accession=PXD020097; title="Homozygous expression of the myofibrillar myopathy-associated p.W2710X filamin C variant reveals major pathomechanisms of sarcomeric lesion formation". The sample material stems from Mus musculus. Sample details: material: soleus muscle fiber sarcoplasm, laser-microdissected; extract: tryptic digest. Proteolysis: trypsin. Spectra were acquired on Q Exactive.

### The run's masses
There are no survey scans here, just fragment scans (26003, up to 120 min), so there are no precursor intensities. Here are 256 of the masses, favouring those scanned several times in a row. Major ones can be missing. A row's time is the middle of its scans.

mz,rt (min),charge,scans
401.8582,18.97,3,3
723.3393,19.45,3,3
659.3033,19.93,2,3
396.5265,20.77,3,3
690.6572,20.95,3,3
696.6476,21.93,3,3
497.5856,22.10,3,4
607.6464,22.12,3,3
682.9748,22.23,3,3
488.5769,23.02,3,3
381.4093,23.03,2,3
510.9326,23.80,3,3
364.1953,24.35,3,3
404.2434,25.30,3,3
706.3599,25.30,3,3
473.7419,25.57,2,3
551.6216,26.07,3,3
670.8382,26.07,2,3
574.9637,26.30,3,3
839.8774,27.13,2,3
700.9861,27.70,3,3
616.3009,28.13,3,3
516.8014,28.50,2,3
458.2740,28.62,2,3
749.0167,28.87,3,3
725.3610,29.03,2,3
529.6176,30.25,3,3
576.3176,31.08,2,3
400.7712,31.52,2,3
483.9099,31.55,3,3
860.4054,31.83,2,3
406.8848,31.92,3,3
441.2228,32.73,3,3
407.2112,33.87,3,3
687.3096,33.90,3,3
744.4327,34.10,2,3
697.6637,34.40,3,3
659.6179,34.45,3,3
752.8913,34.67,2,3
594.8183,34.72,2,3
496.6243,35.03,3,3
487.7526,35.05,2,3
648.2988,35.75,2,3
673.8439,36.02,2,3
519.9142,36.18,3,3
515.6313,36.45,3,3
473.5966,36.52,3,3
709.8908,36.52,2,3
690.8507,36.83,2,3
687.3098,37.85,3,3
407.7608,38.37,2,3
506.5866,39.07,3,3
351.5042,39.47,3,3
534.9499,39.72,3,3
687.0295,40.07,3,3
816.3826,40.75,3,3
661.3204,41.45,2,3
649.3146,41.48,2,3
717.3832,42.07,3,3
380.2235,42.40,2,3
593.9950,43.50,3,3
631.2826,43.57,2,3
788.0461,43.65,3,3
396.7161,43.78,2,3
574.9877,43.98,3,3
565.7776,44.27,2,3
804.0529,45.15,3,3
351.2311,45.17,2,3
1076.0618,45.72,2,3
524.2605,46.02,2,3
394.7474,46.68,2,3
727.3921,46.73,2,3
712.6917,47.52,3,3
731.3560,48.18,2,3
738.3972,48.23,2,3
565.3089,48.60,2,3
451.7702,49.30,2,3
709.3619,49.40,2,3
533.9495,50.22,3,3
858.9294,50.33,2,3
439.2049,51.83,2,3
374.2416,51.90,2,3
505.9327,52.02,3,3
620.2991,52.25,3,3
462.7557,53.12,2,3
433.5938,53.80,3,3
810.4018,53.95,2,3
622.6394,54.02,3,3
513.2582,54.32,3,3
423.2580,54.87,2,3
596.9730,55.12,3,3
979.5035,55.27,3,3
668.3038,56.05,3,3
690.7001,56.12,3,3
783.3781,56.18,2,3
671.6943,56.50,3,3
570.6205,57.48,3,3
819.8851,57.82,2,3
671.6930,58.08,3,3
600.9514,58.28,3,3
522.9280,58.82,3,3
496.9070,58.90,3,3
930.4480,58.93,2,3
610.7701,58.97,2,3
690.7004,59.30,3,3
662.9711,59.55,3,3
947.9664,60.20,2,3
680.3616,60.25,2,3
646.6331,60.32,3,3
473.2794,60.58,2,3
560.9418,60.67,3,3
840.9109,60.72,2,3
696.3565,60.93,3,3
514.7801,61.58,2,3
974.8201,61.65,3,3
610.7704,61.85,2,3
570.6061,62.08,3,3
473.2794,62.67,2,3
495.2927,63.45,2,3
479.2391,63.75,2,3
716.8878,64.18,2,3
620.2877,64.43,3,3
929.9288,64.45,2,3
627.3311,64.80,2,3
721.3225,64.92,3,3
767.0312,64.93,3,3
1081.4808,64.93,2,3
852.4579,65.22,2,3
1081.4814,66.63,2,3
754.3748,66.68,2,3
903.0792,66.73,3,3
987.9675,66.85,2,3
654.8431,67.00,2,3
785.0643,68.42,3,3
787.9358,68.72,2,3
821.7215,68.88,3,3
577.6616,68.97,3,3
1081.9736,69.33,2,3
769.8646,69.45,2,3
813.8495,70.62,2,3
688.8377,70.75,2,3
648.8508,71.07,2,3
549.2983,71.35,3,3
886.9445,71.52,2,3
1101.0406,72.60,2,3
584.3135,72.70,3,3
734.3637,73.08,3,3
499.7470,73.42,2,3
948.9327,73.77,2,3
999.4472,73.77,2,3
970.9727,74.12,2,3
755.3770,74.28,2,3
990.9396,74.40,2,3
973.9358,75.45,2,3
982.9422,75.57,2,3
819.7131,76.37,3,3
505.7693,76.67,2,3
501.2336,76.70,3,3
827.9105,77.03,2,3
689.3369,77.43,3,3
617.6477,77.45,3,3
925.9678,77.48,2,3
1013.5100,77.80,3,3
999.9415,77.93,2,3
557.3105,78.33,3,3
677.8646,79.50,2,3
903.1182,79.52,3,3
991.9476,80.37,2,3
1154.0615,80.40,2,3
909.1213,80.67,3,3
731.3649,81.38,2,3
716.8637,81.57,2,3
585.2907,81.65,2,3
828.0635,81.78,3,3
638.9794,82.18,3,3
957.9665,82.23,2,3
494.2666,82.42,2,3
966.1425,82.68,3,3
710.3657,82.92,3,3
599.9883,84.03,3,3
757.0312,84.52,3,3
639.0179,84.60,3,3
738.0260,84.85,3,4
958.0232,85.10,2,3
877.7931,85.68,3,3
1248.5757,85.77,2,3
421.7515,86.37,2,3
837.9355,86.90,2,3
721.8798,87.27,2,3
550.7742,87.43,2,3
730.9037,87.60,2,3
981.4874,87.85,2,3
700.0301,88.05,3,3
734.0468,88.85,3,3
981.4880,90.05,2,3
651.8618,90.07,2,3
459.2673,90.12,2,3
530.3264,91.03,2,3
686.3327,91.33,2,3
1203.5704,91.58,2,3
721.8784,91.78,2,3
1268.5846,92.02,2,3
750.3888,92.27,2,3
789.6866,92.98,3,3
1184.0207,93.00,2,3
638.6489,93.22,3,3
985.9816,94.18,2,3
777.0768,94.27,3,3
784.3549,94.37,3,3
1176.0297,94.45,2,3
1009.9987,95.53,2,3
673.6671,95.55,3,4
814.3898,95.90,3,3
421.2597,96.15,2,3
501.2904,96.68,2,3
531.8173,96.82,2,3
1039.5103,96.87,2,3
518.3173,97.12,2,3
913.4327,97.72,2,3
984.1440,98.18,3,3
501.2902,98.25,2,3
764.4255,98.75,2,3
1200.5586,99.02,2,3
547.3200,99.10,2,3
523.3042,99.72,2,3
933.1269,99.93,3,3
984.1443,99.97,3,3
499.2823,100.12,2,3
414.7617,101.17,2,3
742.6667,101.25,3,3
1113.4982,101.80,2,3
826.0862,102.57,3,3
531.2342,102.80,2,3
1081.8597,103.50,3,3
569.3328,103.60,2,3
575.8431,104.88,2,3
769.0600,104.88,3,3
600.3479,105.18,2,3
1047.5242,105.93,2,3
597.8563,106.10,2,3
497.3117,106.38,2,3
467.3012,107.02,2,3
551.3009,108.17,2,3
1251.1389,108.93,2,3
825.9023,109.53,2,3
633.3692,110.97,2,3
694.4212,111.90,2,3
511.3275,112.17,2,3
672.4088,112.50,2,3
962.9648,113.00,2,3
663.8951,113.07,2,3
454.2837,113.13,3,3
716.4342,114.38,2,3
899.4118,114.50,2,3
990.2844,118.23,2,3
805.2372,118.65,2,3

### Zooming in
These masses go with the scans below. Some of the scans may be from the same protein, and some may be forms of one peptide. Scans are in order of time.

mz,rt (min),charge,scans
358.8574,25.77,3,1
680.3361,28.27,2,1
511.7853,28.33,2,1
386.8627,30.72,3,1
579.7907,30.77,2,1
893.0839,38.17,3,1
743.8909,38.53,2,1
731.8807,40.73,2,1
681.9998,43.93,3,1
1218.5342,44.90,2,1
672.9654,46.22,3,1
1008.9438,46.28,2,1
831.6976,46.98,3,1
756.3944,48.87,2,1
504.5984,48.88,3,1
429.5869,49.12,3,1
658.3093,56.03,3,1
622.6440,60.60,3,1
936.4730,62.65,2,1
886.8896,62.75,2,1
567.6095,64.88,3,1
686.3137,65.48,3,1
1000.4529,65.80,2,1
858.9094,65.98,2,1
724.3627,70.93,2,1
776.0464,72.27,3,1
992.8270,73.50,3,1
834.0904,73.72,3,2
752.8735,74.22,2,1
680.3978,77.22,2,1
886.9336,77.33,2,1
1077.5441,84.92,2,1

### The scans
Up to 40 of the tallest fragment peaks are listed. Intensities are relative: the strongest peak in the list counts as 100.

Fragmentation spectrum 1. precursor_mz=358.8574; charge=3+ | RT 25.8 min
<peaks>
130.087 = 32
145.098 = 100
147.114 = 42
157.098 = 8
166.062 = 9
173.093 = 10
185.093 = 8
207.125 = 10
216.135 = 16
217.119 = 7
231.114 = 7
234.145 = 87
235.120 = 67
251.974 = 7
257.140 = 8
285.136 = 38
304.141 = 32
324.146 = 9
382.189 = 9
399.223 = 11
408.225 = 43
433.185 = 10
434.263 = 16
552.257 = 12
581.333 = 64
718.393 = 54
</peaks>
Best hit: TASPHFTVSK
Reliability: secure
Source protein: Titin (Ttn, A2ASS6)
Explained peaks: y1+ = 147.114, y2+ = 234.145, y4+ = 434.263, y5+ = 581.333, y6+ = 718.393, y7++ = 408.225, b2+ = 173.093, y1-NH3+ = 130.087, y2-H2O+ = 216.135, y2-NH3+ = 217.119, y7-H2O++ = 399.223, a2+ = 145.098, internal SP-CO = 157.098, internal SP = 185.093, internal PH-CO = 207.125, internal PH = 235.120, internal HF-CO = 257.140, internal HF = 285.136, internal PHF = 382.189

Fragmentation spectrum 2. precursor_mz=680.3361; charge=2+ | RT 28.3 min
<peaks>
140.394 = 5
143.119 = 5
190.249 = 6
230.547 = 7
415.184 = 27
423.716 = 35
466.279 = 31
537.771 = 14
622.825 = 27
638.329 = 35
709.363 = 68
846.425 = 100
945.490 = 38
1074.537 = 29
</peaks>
Best hit: DGIEVHAGDKYR
Reliability: secure
Source protein: Titin (Ttn, A2ASS6)
Explained peaks: y3+ = 466.279, y5+ = 638.329, y6+ = 709.363, y7+ = 846.425, y7++ = 423.716, y8+ = 945.490, y9+ = 1074.537, y9++ = 537.771, y11++ = 622.825, b4+ = 415.184

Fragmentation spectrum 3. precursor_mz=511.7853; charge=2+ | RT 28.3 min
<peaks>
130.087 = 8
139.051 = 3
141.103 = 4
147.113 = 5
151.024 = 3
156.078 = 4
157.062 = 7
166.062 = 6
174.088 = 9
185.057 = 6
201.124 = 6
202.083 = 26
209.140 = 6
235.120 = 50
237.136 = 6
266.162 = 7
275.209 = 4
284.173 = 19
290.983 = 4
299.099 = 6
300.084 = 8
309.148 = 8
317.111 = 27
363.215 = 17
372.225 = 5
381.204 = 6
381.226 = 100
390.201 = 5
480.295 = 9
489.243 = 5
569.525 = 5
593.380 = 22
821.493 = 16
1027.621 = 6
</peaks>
Best hit: NSDIIVPHK
Reliability: secure
Source protein: Titin (Ttn, A2ASS6)
Explained peaks: y1+ = 147.113, y2+ = 284.173, y3+ = 381.226, y4+ = 480.295, y5+ = 593.380, y7+ = 821.493, b2+ = 202.083, b3+ = 317.111, y1-NH3+ = 130.087, y2-H2O+ = 266.162, y3-H2O+ = 363.215, b2-NH3+ = 185.057, b3-H2O+ = 299.099, b3-NH3+ = 300.084, a2+ = 174.088, internal PH = 235.120

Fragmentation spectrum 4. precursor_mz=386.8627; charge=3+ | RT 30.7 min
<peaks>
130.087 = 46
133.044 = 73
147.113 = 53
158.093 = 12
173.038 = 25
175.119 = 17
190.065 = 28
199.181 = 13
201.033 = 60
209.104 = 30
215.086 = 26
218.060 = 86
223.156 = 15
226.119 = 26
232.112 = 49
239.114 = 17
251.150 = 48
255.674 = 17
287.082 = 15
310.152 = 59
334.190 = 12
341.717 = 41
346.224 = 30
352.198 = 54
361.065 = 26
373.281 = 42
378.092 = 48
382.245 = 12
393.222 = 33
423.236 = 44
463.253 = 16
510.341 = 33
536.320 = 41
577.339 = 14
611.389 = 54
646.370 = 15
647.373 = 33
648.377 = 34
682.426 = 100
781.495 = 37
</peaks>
Best hit: C(cam)GC(cam)VATHLLK
Reliability: secure
Source protein: Titin (Ttn, A2ASS6)
Explained peaks: y1+ = 147.113, y3+ = 373.281, y4+ = 510.341, y4++ = 255.674, y5+ = 611.389, y6+ = 682.426, y6++ = 341.717, y7+ = 781.495, b2+ = 218.060, b3+ = 378.092, y1-NH3+ = 130.087, y7-H2O++ = 382.245, a1+ = 133.044, a2+ = 190.065, internal HL-CO = 223.156, internal TH = 239.114, internal HL = 251.150, internal ATH = 310.152, internal THL-H2O = 334.190, internal THL = 352.198, internal ATHL = 423.236

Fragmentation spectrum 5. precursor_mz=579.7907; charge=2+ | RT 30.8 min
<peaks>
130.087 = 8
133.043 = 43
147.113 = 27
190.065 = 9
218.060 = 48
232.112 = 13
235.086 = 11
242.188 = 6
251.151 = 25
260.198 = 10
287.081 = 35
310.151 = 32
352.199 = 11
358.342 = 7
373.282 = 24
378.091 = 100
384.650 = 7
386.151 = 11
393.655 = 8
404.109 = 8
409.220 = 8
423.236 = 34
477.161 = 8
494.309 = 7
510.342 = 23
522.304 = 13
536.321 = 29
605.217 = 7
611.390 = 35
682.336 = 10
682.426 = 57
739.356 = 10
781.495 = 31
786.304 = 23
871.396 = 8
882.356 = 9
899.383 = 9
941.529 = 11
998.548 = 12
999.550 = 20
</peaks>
The same neutral mass as scan 4, at another charge and at about the same time. Shared peaks include that scan's b2+, b3+, y1+, y3+, y4+, y5+, y6+ and y7+.
Best hit: C(cam)GC(cam)VATHLLK
Reliability: secure
Source protein: Titin (Ttn, A2ASS6)
Explained peaks: y1+ = 147.113, y2+ = 260.198, y3+ = 373.282, y4+ = 510.342, y5+ = 611.390, y6+ = 682.426, y7+ = 781.495, y8+ = 941.529, y9+ = 998.548, b2+ = 218.060, b3+ = 378.091, b4+ = 477.161, b7+ = 786.304, b7++ = 393.655, b8+ = 899.383, y1-NH3+ = 130.087, y2-H2O+ = 242.188, b7-H2O++ = 384.650, a1+ = 133.043, a2+ = 190.065, a8+ = 871.396, internal HL = 251.151, internal ATH = 310.151, internal THL = 352.199, internal VATH = 409.220, internal ATHL = 423.236

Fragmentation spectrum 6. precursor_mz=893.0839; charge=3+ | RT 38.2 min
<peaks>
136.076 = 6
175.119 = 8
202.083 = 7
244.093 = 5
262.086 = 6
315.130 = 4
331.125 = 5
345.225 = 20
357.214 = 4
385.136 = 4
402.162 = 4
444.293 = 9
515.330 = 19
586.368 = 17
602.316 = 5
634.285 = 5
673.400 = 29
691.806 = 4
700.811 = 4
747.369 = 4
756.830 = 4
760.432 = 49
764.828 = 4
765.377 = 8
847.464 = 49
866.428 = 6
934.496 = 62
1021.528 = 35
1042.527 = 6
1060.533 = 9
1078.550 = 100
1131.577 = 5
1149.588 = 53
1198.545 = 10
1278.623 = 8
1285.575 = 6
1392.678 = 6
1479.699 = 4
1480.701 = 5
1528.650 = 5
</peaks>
Best hit: LKDSGTYTC(cam)TASNEAGSSSSSAAVAVR
Reliability: secure
Source protein: Titin (Ttn, A2ASS6)
Explained peaks: y1+ = 175.119, y3+ = 345.225, y4+ = 444.293, y5+ = 515.330, y6+ = 586.368, y7+ = 673.400, y8+ = 760.432, y9+ = 847.464, y10+ = 934.496, y11+ = 1021.528, y12+ = 1078.550, y13+ = 1149.588, y14+ = 1278.623, y15+ = 1392.678, y16+ = 1479.699, b3+ = 357.214, b6+ = 602.316, b7+ = 765.377, b8+ = 866.428, b11+ = 1198.545, b12+ = 1285.575, b14+ = 1528.650, b14++ = 764.828, y12-H2O+ = 1060.533, y13-H2O+ = 1131.577, b7-H2O+ = 747.369, b12-H2O++ = 634.285, b13-NH3++ = 691.806, internal SN = 202.083, internal NE = 244.093, internal TC(cam) = 262.086, internal NEA = 315.130, internal SNE = 331.125, internal ASNE = 402.162, immonium Y = 136.076, y16+ isotope = 1480.701

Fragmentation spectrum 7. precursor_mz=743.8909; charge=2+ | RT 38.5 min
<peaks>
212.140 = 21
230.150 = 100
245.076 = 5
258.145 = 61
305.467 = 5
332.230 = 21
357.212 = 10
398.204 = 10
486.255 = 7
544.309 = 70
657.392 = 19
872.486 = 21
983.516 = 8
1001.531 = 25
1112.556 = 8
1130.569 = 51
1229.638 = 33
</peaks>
Best hit: (cam)-SLVEESQLPDGKK
Reliability: favoured
Source protein: Titin (Ttn, A2ASS6), if the peptide is right
Explained peaks: y3+ = 332.230, y5+ = 544.309, y6+ = 657.392, y8+ = 872.486, y9+ = 1001.531, y10+ = 1130.569, y11+ = 1229.638, b2+ = 258.145, b3+ = 357.212, b4+ = 486.255, y9-H2O+ = 983.516, y10-H2O+ = 1112.556, a2+ = 230.150, internal PDGK = 398.204

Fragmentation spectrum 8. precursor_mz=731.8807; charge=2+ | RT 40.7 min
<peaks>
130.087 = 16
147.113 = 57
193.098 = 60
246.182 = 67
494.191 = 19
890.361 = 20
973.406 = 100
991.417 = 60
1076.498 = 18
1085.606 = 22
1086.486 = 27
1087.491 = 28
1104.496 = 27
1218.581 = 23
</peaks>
Best hit: (cam)-YGTDHTSATLIVK
Reliability: favoured
Source protein: Titin (Ttn, A2ASS6), if the peptide is right
Explained peaks: y1+ = 147.113, y2+ = 246.182, b4+ = 494.191, b8+ = 890.361, b9+ = 991.417, b10+ = 1104.496, y1-NH3+ = 130.087, b9-H2O+ = 973.406, b10-H2O+ = 1086.486, a1+ = 193.098, a10+ = 1076.498, b10-H2O+ isotope = 1087.491

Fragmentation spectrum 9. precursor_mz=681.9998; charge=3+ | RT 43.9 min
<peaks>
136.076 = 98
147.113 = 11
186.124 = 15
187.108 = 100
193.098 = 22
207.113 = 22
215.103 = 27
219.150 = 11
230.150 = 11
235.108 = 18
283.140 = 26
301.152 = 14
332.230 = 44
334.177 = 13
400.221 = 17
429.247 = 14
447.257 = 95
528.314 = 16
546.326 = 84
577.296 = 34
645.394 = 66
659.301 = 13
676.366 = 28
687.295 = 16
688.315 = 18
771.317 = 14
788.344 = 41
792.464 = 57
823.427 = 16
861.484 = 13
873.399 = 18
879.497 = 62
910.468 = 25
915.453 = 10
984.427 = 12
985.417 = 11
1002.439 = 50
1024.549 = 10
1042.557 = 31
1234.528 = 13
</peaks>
Best hit: DVTKEDQGEYSFVVDGKK
Reliability: secure
Source protein: Titin (Ttn, A2ASS6)
Explained peaks: y1+ = 147.113, y3+ = 332.230, y4+ = 447.257, y5+ = 546.326, y6+ = 645.394, y7+ = 792.464, y8+ = 879.497, y9+ = 1042.557, y16++ = 915.453, b2+ = 215.103, b6+ = 688.315, b8+ = 873.399, b9+ = 1002.439, y4-H2O+ = 429.247, y5-H2O+ = 528.314, y8-H2O+ = 861.484, y9-H2O+ = 1024.549, y10-H2O++ = 577.296, b9-H2O+ = 984.427, b9-NH3+ = 985.417, b11-H2O+ = 1234.528, a2+ = 187.108, internal GK = 186.124, internal SF-CO = 207.113, internal TK = 230.150, internal SF = 235.108, internal DGK = 301.152, internal SFV = 334.177, internal VDGK = 400.221, immonium Y = 136.076

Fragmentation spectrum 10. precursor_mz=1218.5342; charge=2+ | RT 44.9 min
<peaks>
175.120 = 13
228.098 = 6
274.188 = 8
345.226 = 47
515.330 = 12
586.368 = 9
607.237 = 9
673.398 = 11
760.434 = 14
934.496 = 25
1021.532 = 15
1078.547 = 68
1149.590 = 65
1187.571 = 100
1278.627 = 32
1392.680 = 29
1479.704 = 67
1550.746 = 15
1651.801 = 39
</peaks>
Relative to scan 6, the neutral mass is about 241.18 Da lighter. Recurring here: scan 6's y8+, y10+, y11+, y12+, y13+, y14+, y15+ and y16+.
Best hit: DSGTYTC(cam)TASNEAGSSSSSAAVAVR
Reliability: secure
Source protein: Titin (Ttn, A2ASS6)
Explained peaks: y1+ = 175.120, y2+ = 274.188, y3+ = 345.226, y5+ = 515.330, y6+ = 586.368, y7+ = 673.398, y8+ = 760.434, y10+ = 934.496, y11+ = 1021.532, y12+ = 1078.547, y13+ = 1149.590, y14+ = 1278.627, y15+ = 1392.680, y16+ = 1479.704, y17+ = 1550.746, y18+ = 1651.801, b6-H2O+ = 607.237

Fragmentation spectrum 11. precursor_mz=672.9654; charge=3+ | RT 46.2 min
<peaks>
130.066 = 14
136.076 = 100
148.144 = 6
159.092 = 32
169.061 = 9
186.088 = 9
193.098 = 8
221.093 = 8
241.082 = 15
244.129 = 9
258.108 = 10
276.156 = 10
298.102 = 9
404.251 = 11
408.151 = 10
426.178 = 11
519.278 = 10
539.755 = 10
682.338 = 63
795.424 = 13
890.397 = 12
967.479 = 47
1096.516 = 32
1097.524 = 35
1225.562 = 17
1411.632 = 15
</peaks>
Best hit: YGQEQWEEGDLYDKEK
Reliability: secure
Source protein: Titin (Ttn, A2ASS6)
Explained peaks: y2+ = 276.156, y3+ = 404.251, y4+ = 519.278, y5+ = 682.338, y6+ = 795.424, y8+ = 967.479, y9+ = 1096.516, y10+ = 1225.562, y11+ = 1411.632, b2+ = 221.093, y2-NH3++ = 130.066, y9-H2O++ = 539.755, y14-NH3++ = 890.397, a2+ = 193.098, internal GQ = 186.088, internal DK = 244.129, internal QE = 258.108, immonium Y = 136.076, immonium W = 159.092, y9+ isotope = 1097.524

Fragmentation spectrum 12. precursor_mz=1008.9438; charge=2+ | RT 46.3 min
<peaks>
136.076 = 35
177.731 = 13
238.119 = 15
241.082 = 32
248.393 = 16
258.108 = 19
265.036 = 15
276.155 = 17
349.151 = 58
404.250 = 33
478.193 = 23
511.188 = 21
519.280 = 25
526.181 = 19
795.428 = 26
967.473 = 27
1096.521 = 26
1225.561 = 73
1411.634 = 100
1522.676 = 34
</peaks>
Same neutral mass as scan 11, at another charge and at about the same time. The peaks in common include scan 11's y2+, y3+, y4+, y6+, y8+, y9+, y10+ and y11+.
Best hit: YGQEQWEEGDLYDKEK
Reliability: secure
Source protein: Titin (Ttn, A2ASS6)
Explained peaks: y2+ = 276.155, y3+ = 404.250, y4+ = 519.280, y6+ = 795.428, y8+ = 967.473, y9+ = 1096.521, y10+ = 1225.561, y11+ = 1411.634, b3+ = 349.151, b4+ = 478.193, y12-NH3+ = 1522.676, internal QE = 258.108, immonium Y = 136.076

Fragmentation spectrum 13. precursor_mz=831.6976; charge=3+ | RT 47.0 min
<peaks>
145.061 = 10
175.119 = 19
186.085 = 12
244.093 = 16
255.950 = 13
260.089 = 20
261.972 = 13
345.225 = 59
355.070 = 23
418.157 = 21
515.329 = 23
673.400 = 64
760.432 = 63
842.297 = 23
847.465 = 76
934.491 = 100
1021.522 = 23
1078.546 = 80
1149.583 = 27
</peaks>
Against scan 10, the neutral mass is about 57.02 Da heavier. The peaks in common include scan 10's y3+, y5+, y7+, y8+, y10+, y11+, y12+ and y13+.
Best hit: (cam)-DSGTYTC(cam)TASNEAGSSSSSAAVAVR
Reliability: favoured
Source protein: Titin (Ttn, A2ASS6), if the peptide is right
Explained peaks: y1+ = 175.119, y3+ = 345.225, y5+ = 515.329, y7+ = 673.400, y8+ = 760.432, y9+ = 847.465, y10+ = 934.491, y11+ = 1021.522, y12+ = 1078.546, y13+ = 1149.583, b2+ = 260.089, b4+ = 418.157, b7+ = 842.297, a1+ = 145.061, internal NE = 244.093

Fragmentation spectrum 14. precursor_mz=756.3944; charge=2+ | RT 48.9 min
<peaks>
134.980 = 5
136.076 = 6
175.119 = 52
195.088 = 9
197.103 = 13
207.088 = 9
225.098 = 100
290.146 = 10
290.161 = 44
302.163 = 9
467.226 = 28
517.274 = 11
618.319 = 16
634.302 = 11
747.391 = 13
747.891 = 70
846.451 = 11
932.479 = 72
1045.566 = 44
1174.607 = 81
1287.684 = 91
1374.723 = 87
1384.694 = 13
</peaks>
Best hit: HSLELSNLTVQDR
Reliability: secure
Source protein: Titin (Ttn, A2ASS6)
Explained peaks: y1+ = 175.119, y2+ = 290.146, y4+ = 517.274, y5+ = 618.319, y8+ = 932.479, y9+ = 1045.566, y10+ = 1174.607, y11+ = 1287.684, y12+ = 1374.723, b2+ = 225.098, b4+ = 467.226, b2-H2O+ = 207.088, a2+ = 197.103, prec-H2O++ = 747.391

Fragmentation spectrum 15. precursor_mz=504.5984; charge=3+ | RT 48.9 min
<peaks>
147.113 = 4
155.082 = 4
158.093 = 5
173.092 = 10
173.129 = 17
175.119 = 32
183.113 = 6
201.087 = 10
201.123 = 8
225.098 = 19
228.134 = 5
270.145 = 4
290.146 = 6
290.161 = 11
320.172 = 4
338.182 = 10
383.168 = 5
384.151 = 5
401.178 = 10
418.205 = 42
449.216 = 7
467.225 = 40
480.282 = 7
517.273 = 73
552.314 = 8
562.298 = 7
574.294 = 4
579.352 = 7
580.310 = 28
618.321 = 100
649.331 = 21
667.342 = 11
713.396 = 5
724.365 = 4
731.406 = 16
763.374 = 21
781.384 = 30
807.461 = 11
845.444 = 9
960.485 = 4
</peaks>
Same neutral mass as scan 14, at another charge and at about the same time. Shared peaks include scan 14's b2+, b4+, y1+, y2+, y4+ and y5+.
Best hit: HSLELSNLTVQDR
Reliability: secure
Source protein: Titin (Ttn, A2ASS6)
Explained peaks: y1+ = 175.119, y2+ = 290.146, y3+ = 418.205, y4+ = 517.273, y5+ = 618.321, y6+ = 731.406, y7+ = 845.444, b2+ = 225.098, b3+ = 338.182, b4+ = 467.225, b5+ = 580.310, b6+ = 667.342, b7+ = 781.384, y1-NH3+ = 158.093, y3-NH3+ = 401.178, y6-H2O+ = 713.396, b3-H2O+ = 320.172, b4-H2O+ = 449.216, b5-H2O+ = 562.298, b6-H2O+ = 649.331, b7-H2O+ = 763.374, a5+ = 552.314, internal SL-CO = 173.129, internal SL-H2O = 183.113, internal SL = 201.123, internal NL = 228.134

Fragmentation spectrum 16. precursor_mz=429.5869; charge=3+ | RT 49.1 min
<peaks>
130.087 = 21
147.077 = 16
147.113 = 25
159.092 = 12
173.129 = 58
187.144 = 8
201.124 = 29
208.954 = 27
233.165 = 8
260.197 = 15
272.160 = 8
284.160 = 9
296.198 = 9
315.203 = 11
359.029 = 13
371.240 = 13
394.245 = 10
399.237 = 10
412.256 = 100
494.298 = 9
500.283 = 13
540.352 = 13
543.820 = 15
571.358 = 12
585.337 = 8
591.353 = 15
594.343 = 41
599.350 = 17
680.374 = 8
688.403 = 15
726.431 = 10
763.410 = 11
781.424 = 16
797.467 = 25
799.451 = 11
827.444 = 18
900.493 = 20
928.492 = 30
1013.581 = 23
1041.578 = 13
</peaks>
Best hit: VTLREPPSFIK
Reliability: secure
Source protein: Titin (Ttn, A2ASS6)
Explained peaks: y1+ = 147.113, y2+ = 260.197, y4+ = 494.298, y5+ = 591.353, y6+ = 688.403, y9++ = 543.820, y10++ = 594.343, b2+ = 201.124, b5+ = 599.350, y1-NH3+ = 130.087, y10-H2O++ = 585.337, b3-H2O+ = 296.198, a2+ = 173.129, a5+ = 571.358, internal TLR = 371.240, internal LRE = 399.237, internal TLRE = 500.283

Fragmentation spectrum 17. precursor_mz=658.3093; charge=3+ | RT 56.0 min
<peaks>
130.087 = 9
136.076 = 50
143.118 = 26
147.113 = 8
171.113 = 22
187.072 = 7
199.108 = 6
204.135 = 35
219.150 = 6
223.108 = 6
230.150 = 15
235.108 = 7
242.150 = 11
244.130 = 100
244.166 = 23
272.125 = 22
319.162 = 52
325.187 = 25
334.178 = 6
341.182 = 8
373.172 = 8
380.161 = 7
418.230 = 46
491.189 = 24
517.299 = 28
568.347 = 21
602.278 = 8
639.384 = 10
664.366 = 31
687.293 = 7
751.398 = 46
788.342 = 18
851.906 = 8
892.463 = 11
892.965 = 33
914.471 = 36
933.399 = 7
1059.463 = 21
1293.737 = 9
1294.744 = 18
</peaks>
Best hit: (cam)-DVTKEDQGEYSFVVDGK
Reliability: favoured
Source protein: Titin (Ttn, A2ASS6), if the peptide is right
Explained peaks: y1+ = 147.113, y2+ = 204.135, y3+ = 319.162, y4+ = 418.230, y5+ = 517.299, y6+ = 664.366, y7+ = 751.398, y8+ = 914.471, b2+ = 272.125, b3+ = 373.172, b9+ = 1059.463, y1-NH3+ = 130.087, a2+ = 244.130, internal GE = 187.072, internal TK = 230.150, internal SF = 235.108, internal SFV = 334.178, immonium Y = 136.076

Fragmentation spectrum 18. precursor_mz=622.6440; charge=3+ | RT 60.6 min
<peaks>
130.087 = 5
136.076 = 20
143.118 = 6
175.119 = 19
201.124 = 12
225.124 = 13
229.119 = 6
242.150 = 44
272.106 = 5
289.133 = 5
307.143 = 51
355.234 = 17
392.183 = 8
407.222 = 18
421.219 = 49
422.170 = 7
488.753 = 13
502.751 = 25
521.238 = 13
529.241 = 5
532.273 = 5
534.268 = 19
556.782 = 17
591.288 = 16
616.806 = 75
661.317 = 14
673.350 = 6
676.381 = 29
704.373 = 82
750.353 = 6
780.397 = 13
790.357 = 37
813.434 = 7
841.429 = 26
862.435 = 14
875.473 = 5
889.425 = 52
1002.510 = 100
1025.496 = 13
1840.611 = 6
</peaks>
Best hit: VRYDGIHYLDIVDC(cam)K
Reliability: secure
Source protein: Titin (Ttn, A2ASS6)
Explained peaks: y2+ = 307.143, y3+ = 422.170, y4+ = 521.238, y7+ = 862.435, y8+ = 1025.496, b4+ = 534.268, b5+ = 591.288, b6+ = 704.373, b7+ = 841.429, b7++ = 421.219, b8++ = 502.751, b10++ = 616.806, b11++ = 673.350, b13++ = 780.397, y1-NH3+ = 130.087, y2-H2O+ = 289.133, a6+ = 676.381, a7+ = 813.434, internal LD-CO = 201.124, internal LD = 229.119, internal YLD = 392.183, internal HYLD = 529.241, immonium Y = 136.076
Probably mixed in: IQLVEEELDR [z=2] - y1+ = 175.119, b2+ = 242.150, b3+ = 355.234, y4+ = 532.273, y5+ = 661.317, y6+ = 790.357, y7+ = 889.425, y8+ = 1002.510

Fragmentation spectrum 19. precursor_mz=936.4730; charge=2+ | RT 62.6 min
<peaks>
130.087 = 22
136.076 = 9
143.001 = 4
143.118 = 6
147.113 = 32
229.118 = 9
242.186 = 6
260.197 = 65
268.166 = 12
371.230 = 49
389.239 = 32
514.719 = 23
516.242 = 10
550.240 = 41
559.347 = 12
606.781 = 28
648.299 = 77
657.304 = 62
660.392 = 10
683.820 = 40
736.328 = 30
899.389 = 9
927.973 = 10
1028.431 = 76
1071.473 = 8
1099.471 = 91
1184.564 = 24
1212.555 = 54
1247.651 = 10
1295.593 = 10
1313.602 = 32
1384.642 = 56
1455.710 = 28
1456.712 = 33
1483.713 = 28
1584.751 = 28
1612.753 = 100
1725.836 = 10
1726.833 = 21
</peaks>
Best hit: RTEEGYYEAITAVELK
Reliability: secure
Source protein: Titin (Ttn, A2ASS6)
Explained peaks: y1+ = 147.113, y2+ = 260.197, y3+ = 389.239, y5+ = 559.347, y6+ = 660.392, b4+ = 516.242, b6+ = 736.328, b7+ = 899.389, b8+ = 1028.431, b8++ = 514.719, b9+ = 1099.471, b9++ = 550.240, b10+ = 1212.555, b10++ = 606.781, b11+ = 1313.602, b11++ = 657.304, b12+ = 1384.642, b13+ = 1483.713, b14+ = 1612.753, b15+ = 1725.836, y1-NH3+ = 130.087, y2-H2O+ = 242.186, y3-H2O+ = 371.230, b11-H2O+ = 1295.593, b11-H2O++ = 648.299, b12-H2O++ = 683.820, a9+ = 1071.473, a10+ = 1184.564, a13+ = 1455.710, a14+ = 1584.751, internal VE = 229.118, immonium Y = 136.076, a13+ isotope = 1456.712

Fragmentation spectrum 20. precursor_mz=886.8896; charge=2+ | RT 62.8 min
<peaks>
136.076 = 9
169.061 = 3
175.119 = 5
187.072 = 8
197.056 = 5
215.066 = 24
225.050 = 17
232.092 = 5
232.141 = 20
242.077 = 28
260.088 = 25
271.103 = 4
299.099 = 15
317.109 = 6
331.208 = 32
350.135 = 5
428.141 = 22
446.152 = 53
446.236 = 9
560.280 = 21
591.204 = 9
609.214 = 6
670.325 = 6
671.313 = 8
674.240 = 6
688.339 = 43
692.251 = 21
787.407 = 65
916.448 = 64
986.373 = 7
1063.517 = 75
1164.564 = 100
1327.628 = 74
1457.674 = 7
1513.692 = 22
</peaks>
Best hit: (cam)-DSGEYTFEVQNDVGR
Reliability: favoured
Source protein: Titin (Ttn, A2ASS6), if the peptide is right
Explained peaks: y1+ = 175.119, y2+ = 232.141, y3+ = 331.208, y4+ = 446.236, y5+ = 560.280, y6+ = 688.339, y7+ = 787.407, y8+ = 916.448, y9+ = 1063.517, y10+ = 1164.564, y11+ = 1327.628, y13+ = 1513.692, b2+ = 260.088, b3+ = 317.109, b4+ = 446.152, b5+ = 609.214, b8+ = 986.373, y6-H2O+ = 670.325, y6-NH3+ = 671.313, b2-H2O+ = 242.077, b3-H2O+ = 299.099, b4-H2O+ = 428.141, b5-H2O+ = 591.204, b6-H2O+ = 692.251, a2+ = 232.092, internal GE-H2O = 169.061, internal GE = 187.072, internal GEY = 350.135, immonium Y = 136.076

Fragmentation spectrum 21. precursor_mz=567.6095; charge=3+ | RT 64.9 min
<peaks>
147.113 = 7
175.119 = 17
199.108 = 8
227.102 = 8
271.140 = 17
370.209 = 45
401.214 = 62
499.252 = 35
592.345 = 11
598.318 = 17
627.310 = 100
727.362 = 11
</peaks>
Best hit: (cam)-VNVEVEFAEPEPER
Reliability: favoured
Source protein: Titin (Ttn, A2ASS6), if the peptide is right
Explained peaks: y1+ = 175.119, y3+ = 401.214, y5+ = 627.310, b2+ = 271.140, b3+ = 370.209, b4+ = 499.252, b5+ = 598.318, b6+ = 727.362, internal EP-CO = 199.108, internal EP = 227.102

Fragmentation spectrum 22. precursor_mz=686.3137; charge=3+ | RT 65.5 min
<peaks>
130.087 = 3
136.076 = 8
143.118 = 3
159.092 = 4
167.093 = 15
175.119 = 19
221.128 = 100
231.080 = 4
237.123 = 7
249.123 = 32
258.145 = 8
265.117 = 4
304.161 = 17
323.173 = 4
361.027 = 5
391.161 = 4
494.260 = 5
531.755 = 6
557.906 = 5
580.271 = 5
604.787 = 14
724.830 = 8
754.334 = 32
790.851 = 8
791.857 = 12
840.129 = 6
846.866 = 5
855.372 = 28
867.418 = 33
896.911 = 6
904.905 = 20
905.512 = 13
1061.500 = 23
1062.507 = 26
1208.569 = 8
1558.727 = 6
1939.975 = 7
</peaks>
Best hit: TFVEDQEFH(cam)ISSFEER
Reliability: probable
Source protein: Titin (Ttn, A2ASS6)
Explained peaks: y1+ = 175.119, y2+ = 304.161, y4+ = 580.271, y6+ = 754.334, y7+ = 867.418, y8+ = 1061.500, y9+ = 1208.569, y9++ = 604.787, y12++ = 790.851, y13++ = 855.372, y14++ = 904.905, b2+ = 249.123, y11-NH3++ = 724.830, y13-NH3++ = 846.866, a2+ = 221.128, y8+ isotope = 1062.507

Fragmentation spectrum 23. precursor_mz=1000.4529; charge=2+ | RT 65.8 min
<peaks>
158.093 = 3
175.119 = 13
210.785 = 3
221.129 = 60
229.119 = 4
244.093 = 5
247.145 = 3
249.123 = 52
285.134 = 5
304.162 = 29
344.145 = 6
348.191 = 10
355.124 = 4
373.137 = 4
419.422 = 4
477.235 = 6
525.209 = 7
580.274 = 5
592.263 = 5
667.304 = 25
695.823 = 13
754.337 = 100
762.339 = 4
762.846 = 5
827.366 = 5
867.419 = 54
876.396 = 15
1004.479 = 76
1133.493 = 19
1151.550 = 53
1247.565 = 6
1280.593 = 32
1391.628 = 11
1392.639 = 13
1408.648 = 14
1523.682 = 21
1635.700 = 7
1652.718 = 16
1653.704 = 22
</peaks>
Relative to scan 22, the neutral mass is about 57.03 Da lighter. The peaks in common include that scan's b2+, y1+, y2+, y4+, y6+ and y7+. Moved by the same mass, divided by the ion's charge: scan 22's y8+ to 1004.479, y9+ to 1151.550, y12++ to 762.339, y14++ to 876.396.
Best hit: TFVEDQEFHISSFEER
Reliability: secure
Source protein: Titin (Ttn, A2ASS6)
Explained peaks: y1+ = 175.119, y2+ = 304.162, y4+ = 580.274, y5+ = 667.304, y6+ = 754.337, y7+ = 867.419, y8+ = 1004.479, y9+ = 1151.550, y10+ = 1280.593, y11+ = 1408.648, y12+ = 1523.682, y12++ = 762.339, y13+ = 1652.718, y14++ = 876.396, b2+ = 249.123, b3+ = 348.191, b4+ = 477.235, b5+ = 592.263, b9+ = 1133.493, y1-NH3+ = 158.093, y11-NH3+ = 1391.628, y11-H2O++ = 695.823, y13-NH3+ = 1635.700, a2+ = 221.129, internal VE = 229.119, internal DQ = 244.093, internal FV = 247.145, internal FH = 285.134, internal VED = 344.145, internal EDQ-H2O = 355.124, internal EDQ = 373.137, y12++ isotope = 762.846, y11-NH3+ isotope = 1392.639

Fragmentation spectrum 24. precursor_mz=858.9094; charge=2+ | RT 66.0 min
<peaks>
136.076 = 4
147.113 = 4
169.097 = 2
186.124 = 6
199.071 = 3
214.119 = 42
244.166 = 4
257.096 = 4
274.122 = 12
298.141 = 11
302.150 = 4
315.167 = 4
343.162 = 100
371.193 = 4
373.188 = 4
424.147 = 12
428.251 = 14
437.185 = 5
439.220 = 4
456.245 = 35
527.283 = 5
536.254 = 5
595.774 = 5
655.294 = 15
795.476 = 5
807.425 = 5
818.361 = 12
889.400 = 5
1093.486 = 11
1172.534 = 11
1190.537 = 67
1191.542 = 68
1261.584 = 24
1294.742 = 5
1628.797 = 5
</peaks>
Best hit: (cam)-VGEIAPGFAYSEYEK
Reliability: favoured
Source protein: Titin (Ttn, A2ASS6), if the peptide is right
Explained peaks: y1+ = 147.113, y3+ = 439.220, y5+ = 655.294, y6+ = 818.361, y7+ = 889.400, y9+ = 1093.486, y10+ = 1190.537, y10++ = 595.774, y11+ = 1261.584, b2+ = 214.119, b3+ = 343.162, b4+ = 456.245, b5+ = 527.283, y10-H2O+ = 1172.534, a2+ = 186.124, a3+ = 315.167, a4+ = 428.251, internal AP = 169.097, internal PGF = 302.150, internal GEIA = 371.193, internal APGF = 373.188, internal PGFAY = 536.254, immonium Y = 136.076, y10+ isotope = 1191.542

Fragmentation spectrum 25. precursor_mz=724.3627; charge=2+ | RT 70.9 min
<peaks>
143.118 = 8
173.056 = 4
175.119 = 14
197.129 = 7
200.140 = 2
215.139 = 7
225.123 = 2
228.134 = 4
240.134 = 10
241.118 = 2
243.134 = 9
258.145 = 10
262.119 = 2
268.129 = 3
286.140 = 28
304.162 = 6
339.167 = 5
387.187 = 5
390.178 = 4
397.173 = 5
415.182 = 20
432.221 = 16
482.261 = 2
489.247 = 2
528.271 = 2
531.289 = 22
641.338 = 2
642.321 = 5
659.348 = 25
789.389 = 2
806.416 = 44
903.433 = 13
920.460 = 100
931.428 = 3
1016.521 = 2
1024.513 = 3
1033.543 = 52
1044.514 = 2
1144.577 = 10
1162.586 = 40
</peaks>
Best hit: DGIEINFQVQER
Reliability: secure
Source protein: Titin (Ttn, A2ASS6)
Explained peaks: y1+ = 175.119, y2+ = 304.162, y3+ = 432.221, y4+ = 531.289, y5+ = 659.348, y6+ = 806.416, y7+ = 920.460, y8+ = 1033.543, y9+ = 1162.586, b2+ = 173.056, b3+ = 286.140, b4+ = 415.182, b5+ = 528.271, y5-H2O+ = 641.338, y7-NH3+ = 903.433, b3-H2O+ = 268.129, b4-H2O+ = 397.173, a3+ = 258.145, a4+ = 387.187, internal IN-CO = 200.140, internal IE-CO = 215.139, internal IE-H2O = 225.123, internal IN = 228.134, internal IE = 243.134, internal NF = 262.119, internal NFQ = 390.178, internal NFQV = 489.247

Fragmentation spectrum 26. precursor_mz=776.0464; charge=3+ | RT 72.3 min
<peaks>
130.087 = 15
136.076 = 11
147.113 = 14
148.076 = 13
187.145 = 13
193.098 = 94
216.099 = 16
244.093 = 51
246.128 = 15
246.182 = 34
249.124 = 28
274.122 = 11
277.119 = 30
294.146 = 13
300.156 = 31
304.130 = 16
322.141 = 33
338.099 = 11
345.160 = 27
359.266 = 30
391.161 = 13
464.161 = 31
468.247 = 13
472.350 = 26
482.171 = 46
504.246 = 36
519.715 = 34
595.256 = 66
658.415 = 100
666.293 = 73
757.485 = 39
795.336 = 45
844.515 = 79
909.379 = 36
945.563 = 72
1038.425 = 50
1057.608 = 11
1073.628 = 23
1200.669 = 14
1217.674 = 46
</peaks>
Best hit: (cam)-YTC(cam)LAENEAGSQTSVGELIVK
Reliability: favoured
Source protein: Titin (Ttn, A2ASS6), if the peptide is right
Explained peaks: y1+ = 147.113, y2+ = 246.182, y3+ = 359.266, y4+ = 472.350, y6+ = 658.415, y7+ = 757.485, y8+ = 844.515, y9+ = 945.563, y10+ = 1073.628, y12+ = 1217.674, b2+ = 322.141, b3+ = 482.171, b4+ = 595.256, b5+ = 666.293, b6+ = 795.336, b7+ = 909.379, b8+ = 1038.425, y1-NH3+ = 130.087, b2-H2O+ = 304.130, b3-H2O+ = 464.161, a1+ = 193.098, a2+ = 294.146, internal SQ = 216.099, internal EN = 244.093, internal C(cam)L-CO = 246.128, internal C(cam)L = 274.122, internal GEL = 300.156, internal C(cam)LA = 345.160, immonium Y = 136.076

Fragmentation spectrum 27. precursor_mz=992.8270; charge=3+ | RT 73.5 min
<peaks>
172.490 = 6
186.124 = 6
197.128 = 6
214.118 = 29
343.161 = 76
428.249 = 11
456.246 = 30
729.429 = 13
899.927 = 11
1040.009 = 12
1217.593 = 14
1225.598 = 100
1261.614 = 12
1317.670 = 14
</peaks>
Best hit: (cam)-VGEIAPGFAYSEYEKEYEKEQALIR
Reliability: uncertain
Source protein: Titin (Ttn, A2ASS6), if the peptide is right
Explained peaks: y6+ = 729.429, y20++ = 1225.598, y22++ = 1317.670, b2+ = 214.118, b3+ = 343.161, b4+ = 456.246, a2+ = 186.124, a4+ = 428.249

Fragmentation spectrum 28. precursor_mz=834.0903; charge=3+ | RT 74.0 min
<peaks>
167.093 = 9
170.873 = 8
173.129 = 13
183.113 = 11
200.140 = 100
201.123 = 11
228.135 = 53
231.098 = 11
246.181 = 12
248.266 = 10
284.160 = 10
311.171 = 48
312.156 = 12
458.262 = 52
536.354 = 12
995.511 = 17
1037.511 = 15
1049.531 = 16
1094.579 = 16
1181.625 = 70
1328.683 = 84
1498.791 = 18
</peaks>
Best hit: NLTVTETQDAVFSVELTH(cam)PDVK
Reliability: outside chance
Competing matches: NLTVTETQDAVFSVE(cam)LTHPDVK (outside chance)
Localization is not certain.
Source protein: Titin (Ttn, A2ASS6), if the peptide is right
Explained peaks for the first candidate: y2+ = 246.181, y4+ = 458.262, y8+ = 995.511, y9+ = 1094.579, y10+ = 1181.625, y11+ = 1328.683, y13+ = 1498.791, b2+ = 228.135, b3-H2O+ = 311.171, b3-NH3+ = 312.156, a2+ = 200.140, internal TV-CO = 173.129, internal TV-H2O = 183.113, internal TV = 201.123, internal TE = 231.098

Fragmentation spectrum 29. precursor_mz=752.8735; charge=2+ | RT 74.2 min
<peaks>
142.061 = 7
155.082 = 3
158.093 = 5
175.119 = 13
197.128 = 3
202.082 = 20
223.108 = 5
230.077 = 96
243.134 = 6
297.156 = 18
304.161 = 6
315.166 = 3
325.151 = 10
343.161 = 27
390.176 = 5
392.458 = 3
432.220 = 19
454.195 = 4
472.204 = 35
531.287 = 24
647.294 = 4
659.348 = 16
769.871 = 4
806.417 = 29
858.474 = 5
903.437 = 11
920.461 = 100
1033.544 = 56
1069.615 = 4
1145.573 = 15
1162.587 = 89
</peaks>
Relative to scan 25, the neutral mass is about 57.02 Da heavier. Recurring here: that scan's y2+, y3+, y4+, y5+, y6+, y7+, y8+ and y9+. Moved by the same mass: scan 25's b2+ to 230.077, b3+ to 343.161, b4+ to 472.204.
Best hit: (cam)-DGIEINFQVQER
Reliability: favoured
Source protein: Titin (Ttn, A2ASS6), if the peptide is right
Explained peaks: y1+ = 175.119, y2+ = 304.161, y3+ = 432.220, y4+ = 531.287, y5+ = 659.348, y6+ = 806.417, y7+ = 920.461, y8+ = 1033.544, y9+ = 1162.587, b2+ = 230.077, b3+ = 343.161, b4+ = 472.204, y1-NH3+ = 158.093, y7-NH3+ = 903.437, b3-H2O+ = 325.151, b4-H2O+ = 454.195, a2+ = 202.082, a3+ = 315.166, internal IE = 243.134, internal NFQ = 390.176

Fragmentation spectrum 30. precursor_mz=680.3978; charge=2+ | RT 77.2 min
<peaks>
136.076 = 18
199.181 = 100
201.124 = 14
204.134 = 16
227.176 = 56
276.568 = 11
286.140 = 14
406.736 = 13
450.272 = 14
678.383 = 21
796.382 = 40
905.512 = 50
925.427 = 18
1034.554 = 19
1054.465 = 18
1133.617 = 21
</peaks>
Best hit: not identified

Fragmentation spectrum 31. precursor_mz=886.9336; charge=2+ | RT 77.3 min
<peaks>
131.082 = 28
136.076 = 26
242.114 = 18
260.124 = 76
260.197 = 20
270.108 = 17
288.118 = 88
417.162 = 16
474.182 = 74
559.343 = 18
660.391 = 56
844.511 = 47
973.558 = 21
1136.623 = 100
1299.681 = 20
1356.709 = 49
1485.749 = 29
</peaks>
Compared with scan 19, the neutral mass is about 99.08 Da lighter. The peaks in common include that scan's y2+, y5+ and y6+. Moved by the same mass: that scan's b4+ to 417.162 (b3+ here).
Best hit: (cam)-TEEGYYEAITAVELK
Reliability: favoured
Source protein: Titin (Ttn, A2ASS6), if the peptide is right
Explained peaks: y2+ = 260.197, y5+ = 559.343, y6+ = 660.391, y8+ = 844.511, y9+ = 973.558, y10+ = 1136.623, y11+ = 1299.681, y12+ = 1356.709, y13+ = 1485.749, b2+ = 288.118, b3+ = 417.162, b4+ = 474.182, b2-H2O+ = 270.108, a1+ = 131.082, a2+ = 260.124, immonium Y = 136.076

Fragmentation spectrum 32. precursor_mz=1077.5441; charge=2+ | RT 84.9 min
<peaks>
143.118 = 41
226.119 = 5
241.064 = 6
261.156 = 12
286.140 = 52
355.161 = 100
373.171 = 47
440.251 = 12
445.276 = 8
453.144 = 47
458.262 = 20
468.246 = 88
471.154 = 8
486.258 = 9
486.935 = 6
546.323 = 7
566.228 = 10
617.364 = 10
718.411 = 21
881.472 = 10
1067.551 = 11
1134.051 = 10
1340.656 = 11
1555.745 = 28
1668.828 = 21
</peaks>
Best hit: (cam)-IDSIISQDSAWYTATAINK
Reliability: favoured
Source protein: Titin (Ttn, A2ASS6), if the peptide is right
Explained peaks: y2+ = 261.156, y4+ = 445.276, y5+ = 546.323, y6+ = 617.364, y7+ = 718.411, y8+ = 881.472, y9+ = 1067.551, y12+ = 1340.656, y14+ = 1555.745, y15+ = 1668.828, b2+ = 286.140, b3+ = 373.171, b4+ = 486.258, b3-H2O+ = 355.161, b4-H2O+ = 468.246, a1+ = 143.118, a4+ = 458.262

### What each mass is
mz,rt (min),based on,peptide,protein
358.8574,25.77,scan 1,TASPHFTVSK,Ttn
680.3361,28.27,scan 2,DGIEVHAGDKYR,Ttn
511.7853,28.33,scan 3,NSDIIVPHK,Ttn
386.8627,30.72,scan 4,C(cam)GC(cam)VATHLLK,Ttn
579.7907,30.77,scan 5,C(cam)GC(cam)VATHLLK,Ttn
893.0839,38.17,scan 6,LKDSGTYTC(cam)TASNEAGSSSSSAAVAVR,Ttn
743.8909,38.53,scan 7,(cam)-SLVEESQLPDGKK (uncertain),"Ttn, if the peptide is right"
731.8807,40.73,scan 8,(cam)-YGTDHTSATLIVK (uncertain),"Ttn, if the peptide is right"
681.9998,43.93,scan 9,DVTKEDQGEYSFVVDGKK,Ttn
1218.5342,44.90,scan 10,DSGTYTC(cam)TASNEAGSSSSSAAVAVR,Ttn
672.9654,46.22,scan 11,YGQEQWEEGDLYDKEK,Ttn
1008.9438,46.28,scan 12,YGQEQWEEGDLYDKEK,Ttn
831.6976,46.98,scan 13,(cam)-DSGTYTC(cam)TASNEAGSSSSSAAVAVR (uncertain),"Ttn, if the peptide is right"
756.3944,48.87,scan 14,HSLELSNLTVQDR,Ttn
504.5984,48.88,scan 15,HSLELSNLTVQDR,Ttn
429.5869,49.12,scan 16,VTLREPPSFIK,Ttn
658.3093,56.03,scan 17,(cam)-DVTKEDQGEYSFVVDGK (uncertain),"Ttn, if the peptide is right"
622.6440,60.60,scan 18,VRYDGIHYLDIVDC(cam)K,Ttn
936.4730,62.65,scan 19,RTEEGYYEAITAVELK,Ttn
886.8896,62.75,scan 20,(cam)-DSGEYTFEVQNDVGR (uncertain),"Ttn, if the peptide is right"
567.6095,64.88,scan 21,(cam)-VNVEVEFAEPEPER (uncertain),"Ttn, if the peptide is right"
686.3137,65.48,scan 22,TFVEDQEFH(cam)ISSFEER,Ttn
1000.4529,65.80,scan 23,TFVEDQEFHISSFEER,Ttn
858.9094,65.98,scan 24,(cam)-VGEIAPGFAYSEYEK (uncertain),"Ttn, if the peptide is right"
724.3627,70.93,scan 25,DGIEINFQVQER,Ttn
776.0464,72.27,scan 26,(cam)-YTC(cam)LAENEAGSQTSVGELIVK (uncertain),"Ttn, if the peptide is right"
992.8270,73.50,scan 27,(cam)-VGEIAPGFAYSEYEKEYEKEQALIR (only a guess),"Ttn, if the peptide is right"
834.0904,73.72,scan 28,NLTVTETQDAVFSVELTH(cam)PDVK (only a guess),"Ttn, if the peptide is right"
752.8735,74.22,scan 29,(cam)-DGIEINFQVQER (uncertain),"Ttn, if the peptide is right"
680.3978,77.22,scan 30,unassigned,-
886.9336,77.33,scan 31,(cam)-TEEGYYEAITAVELK (uncertain),"Ttn, if the peptide is right"
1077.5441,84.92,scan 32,(cam)-IDSIISQDSAWYTATAINK (uncertain),"Ttn, if the peptide is right"

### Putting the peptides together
- Scans 1, 2, 3, 4, 5, 6, 9, 10, 11, 12, 14, 15, 16, 18, 19, 22, 23 and 25: 14 peptides of Titin (Ttn, A2ASS6). These scans cover residues 812-821, 1240-1255, 1598-1606, 1690-1705, 1895-1909, 2010-2025, 2216-2227, 2333-2350, 3188-3199, 4494-4506, 4596-4622, 4800-4809 and 5368-5378 of its 35213 residues. Scans 7, 8, 13, 17, 20, 21, 24, 26, 27, 28, 29, 31 and 32 may belong here too.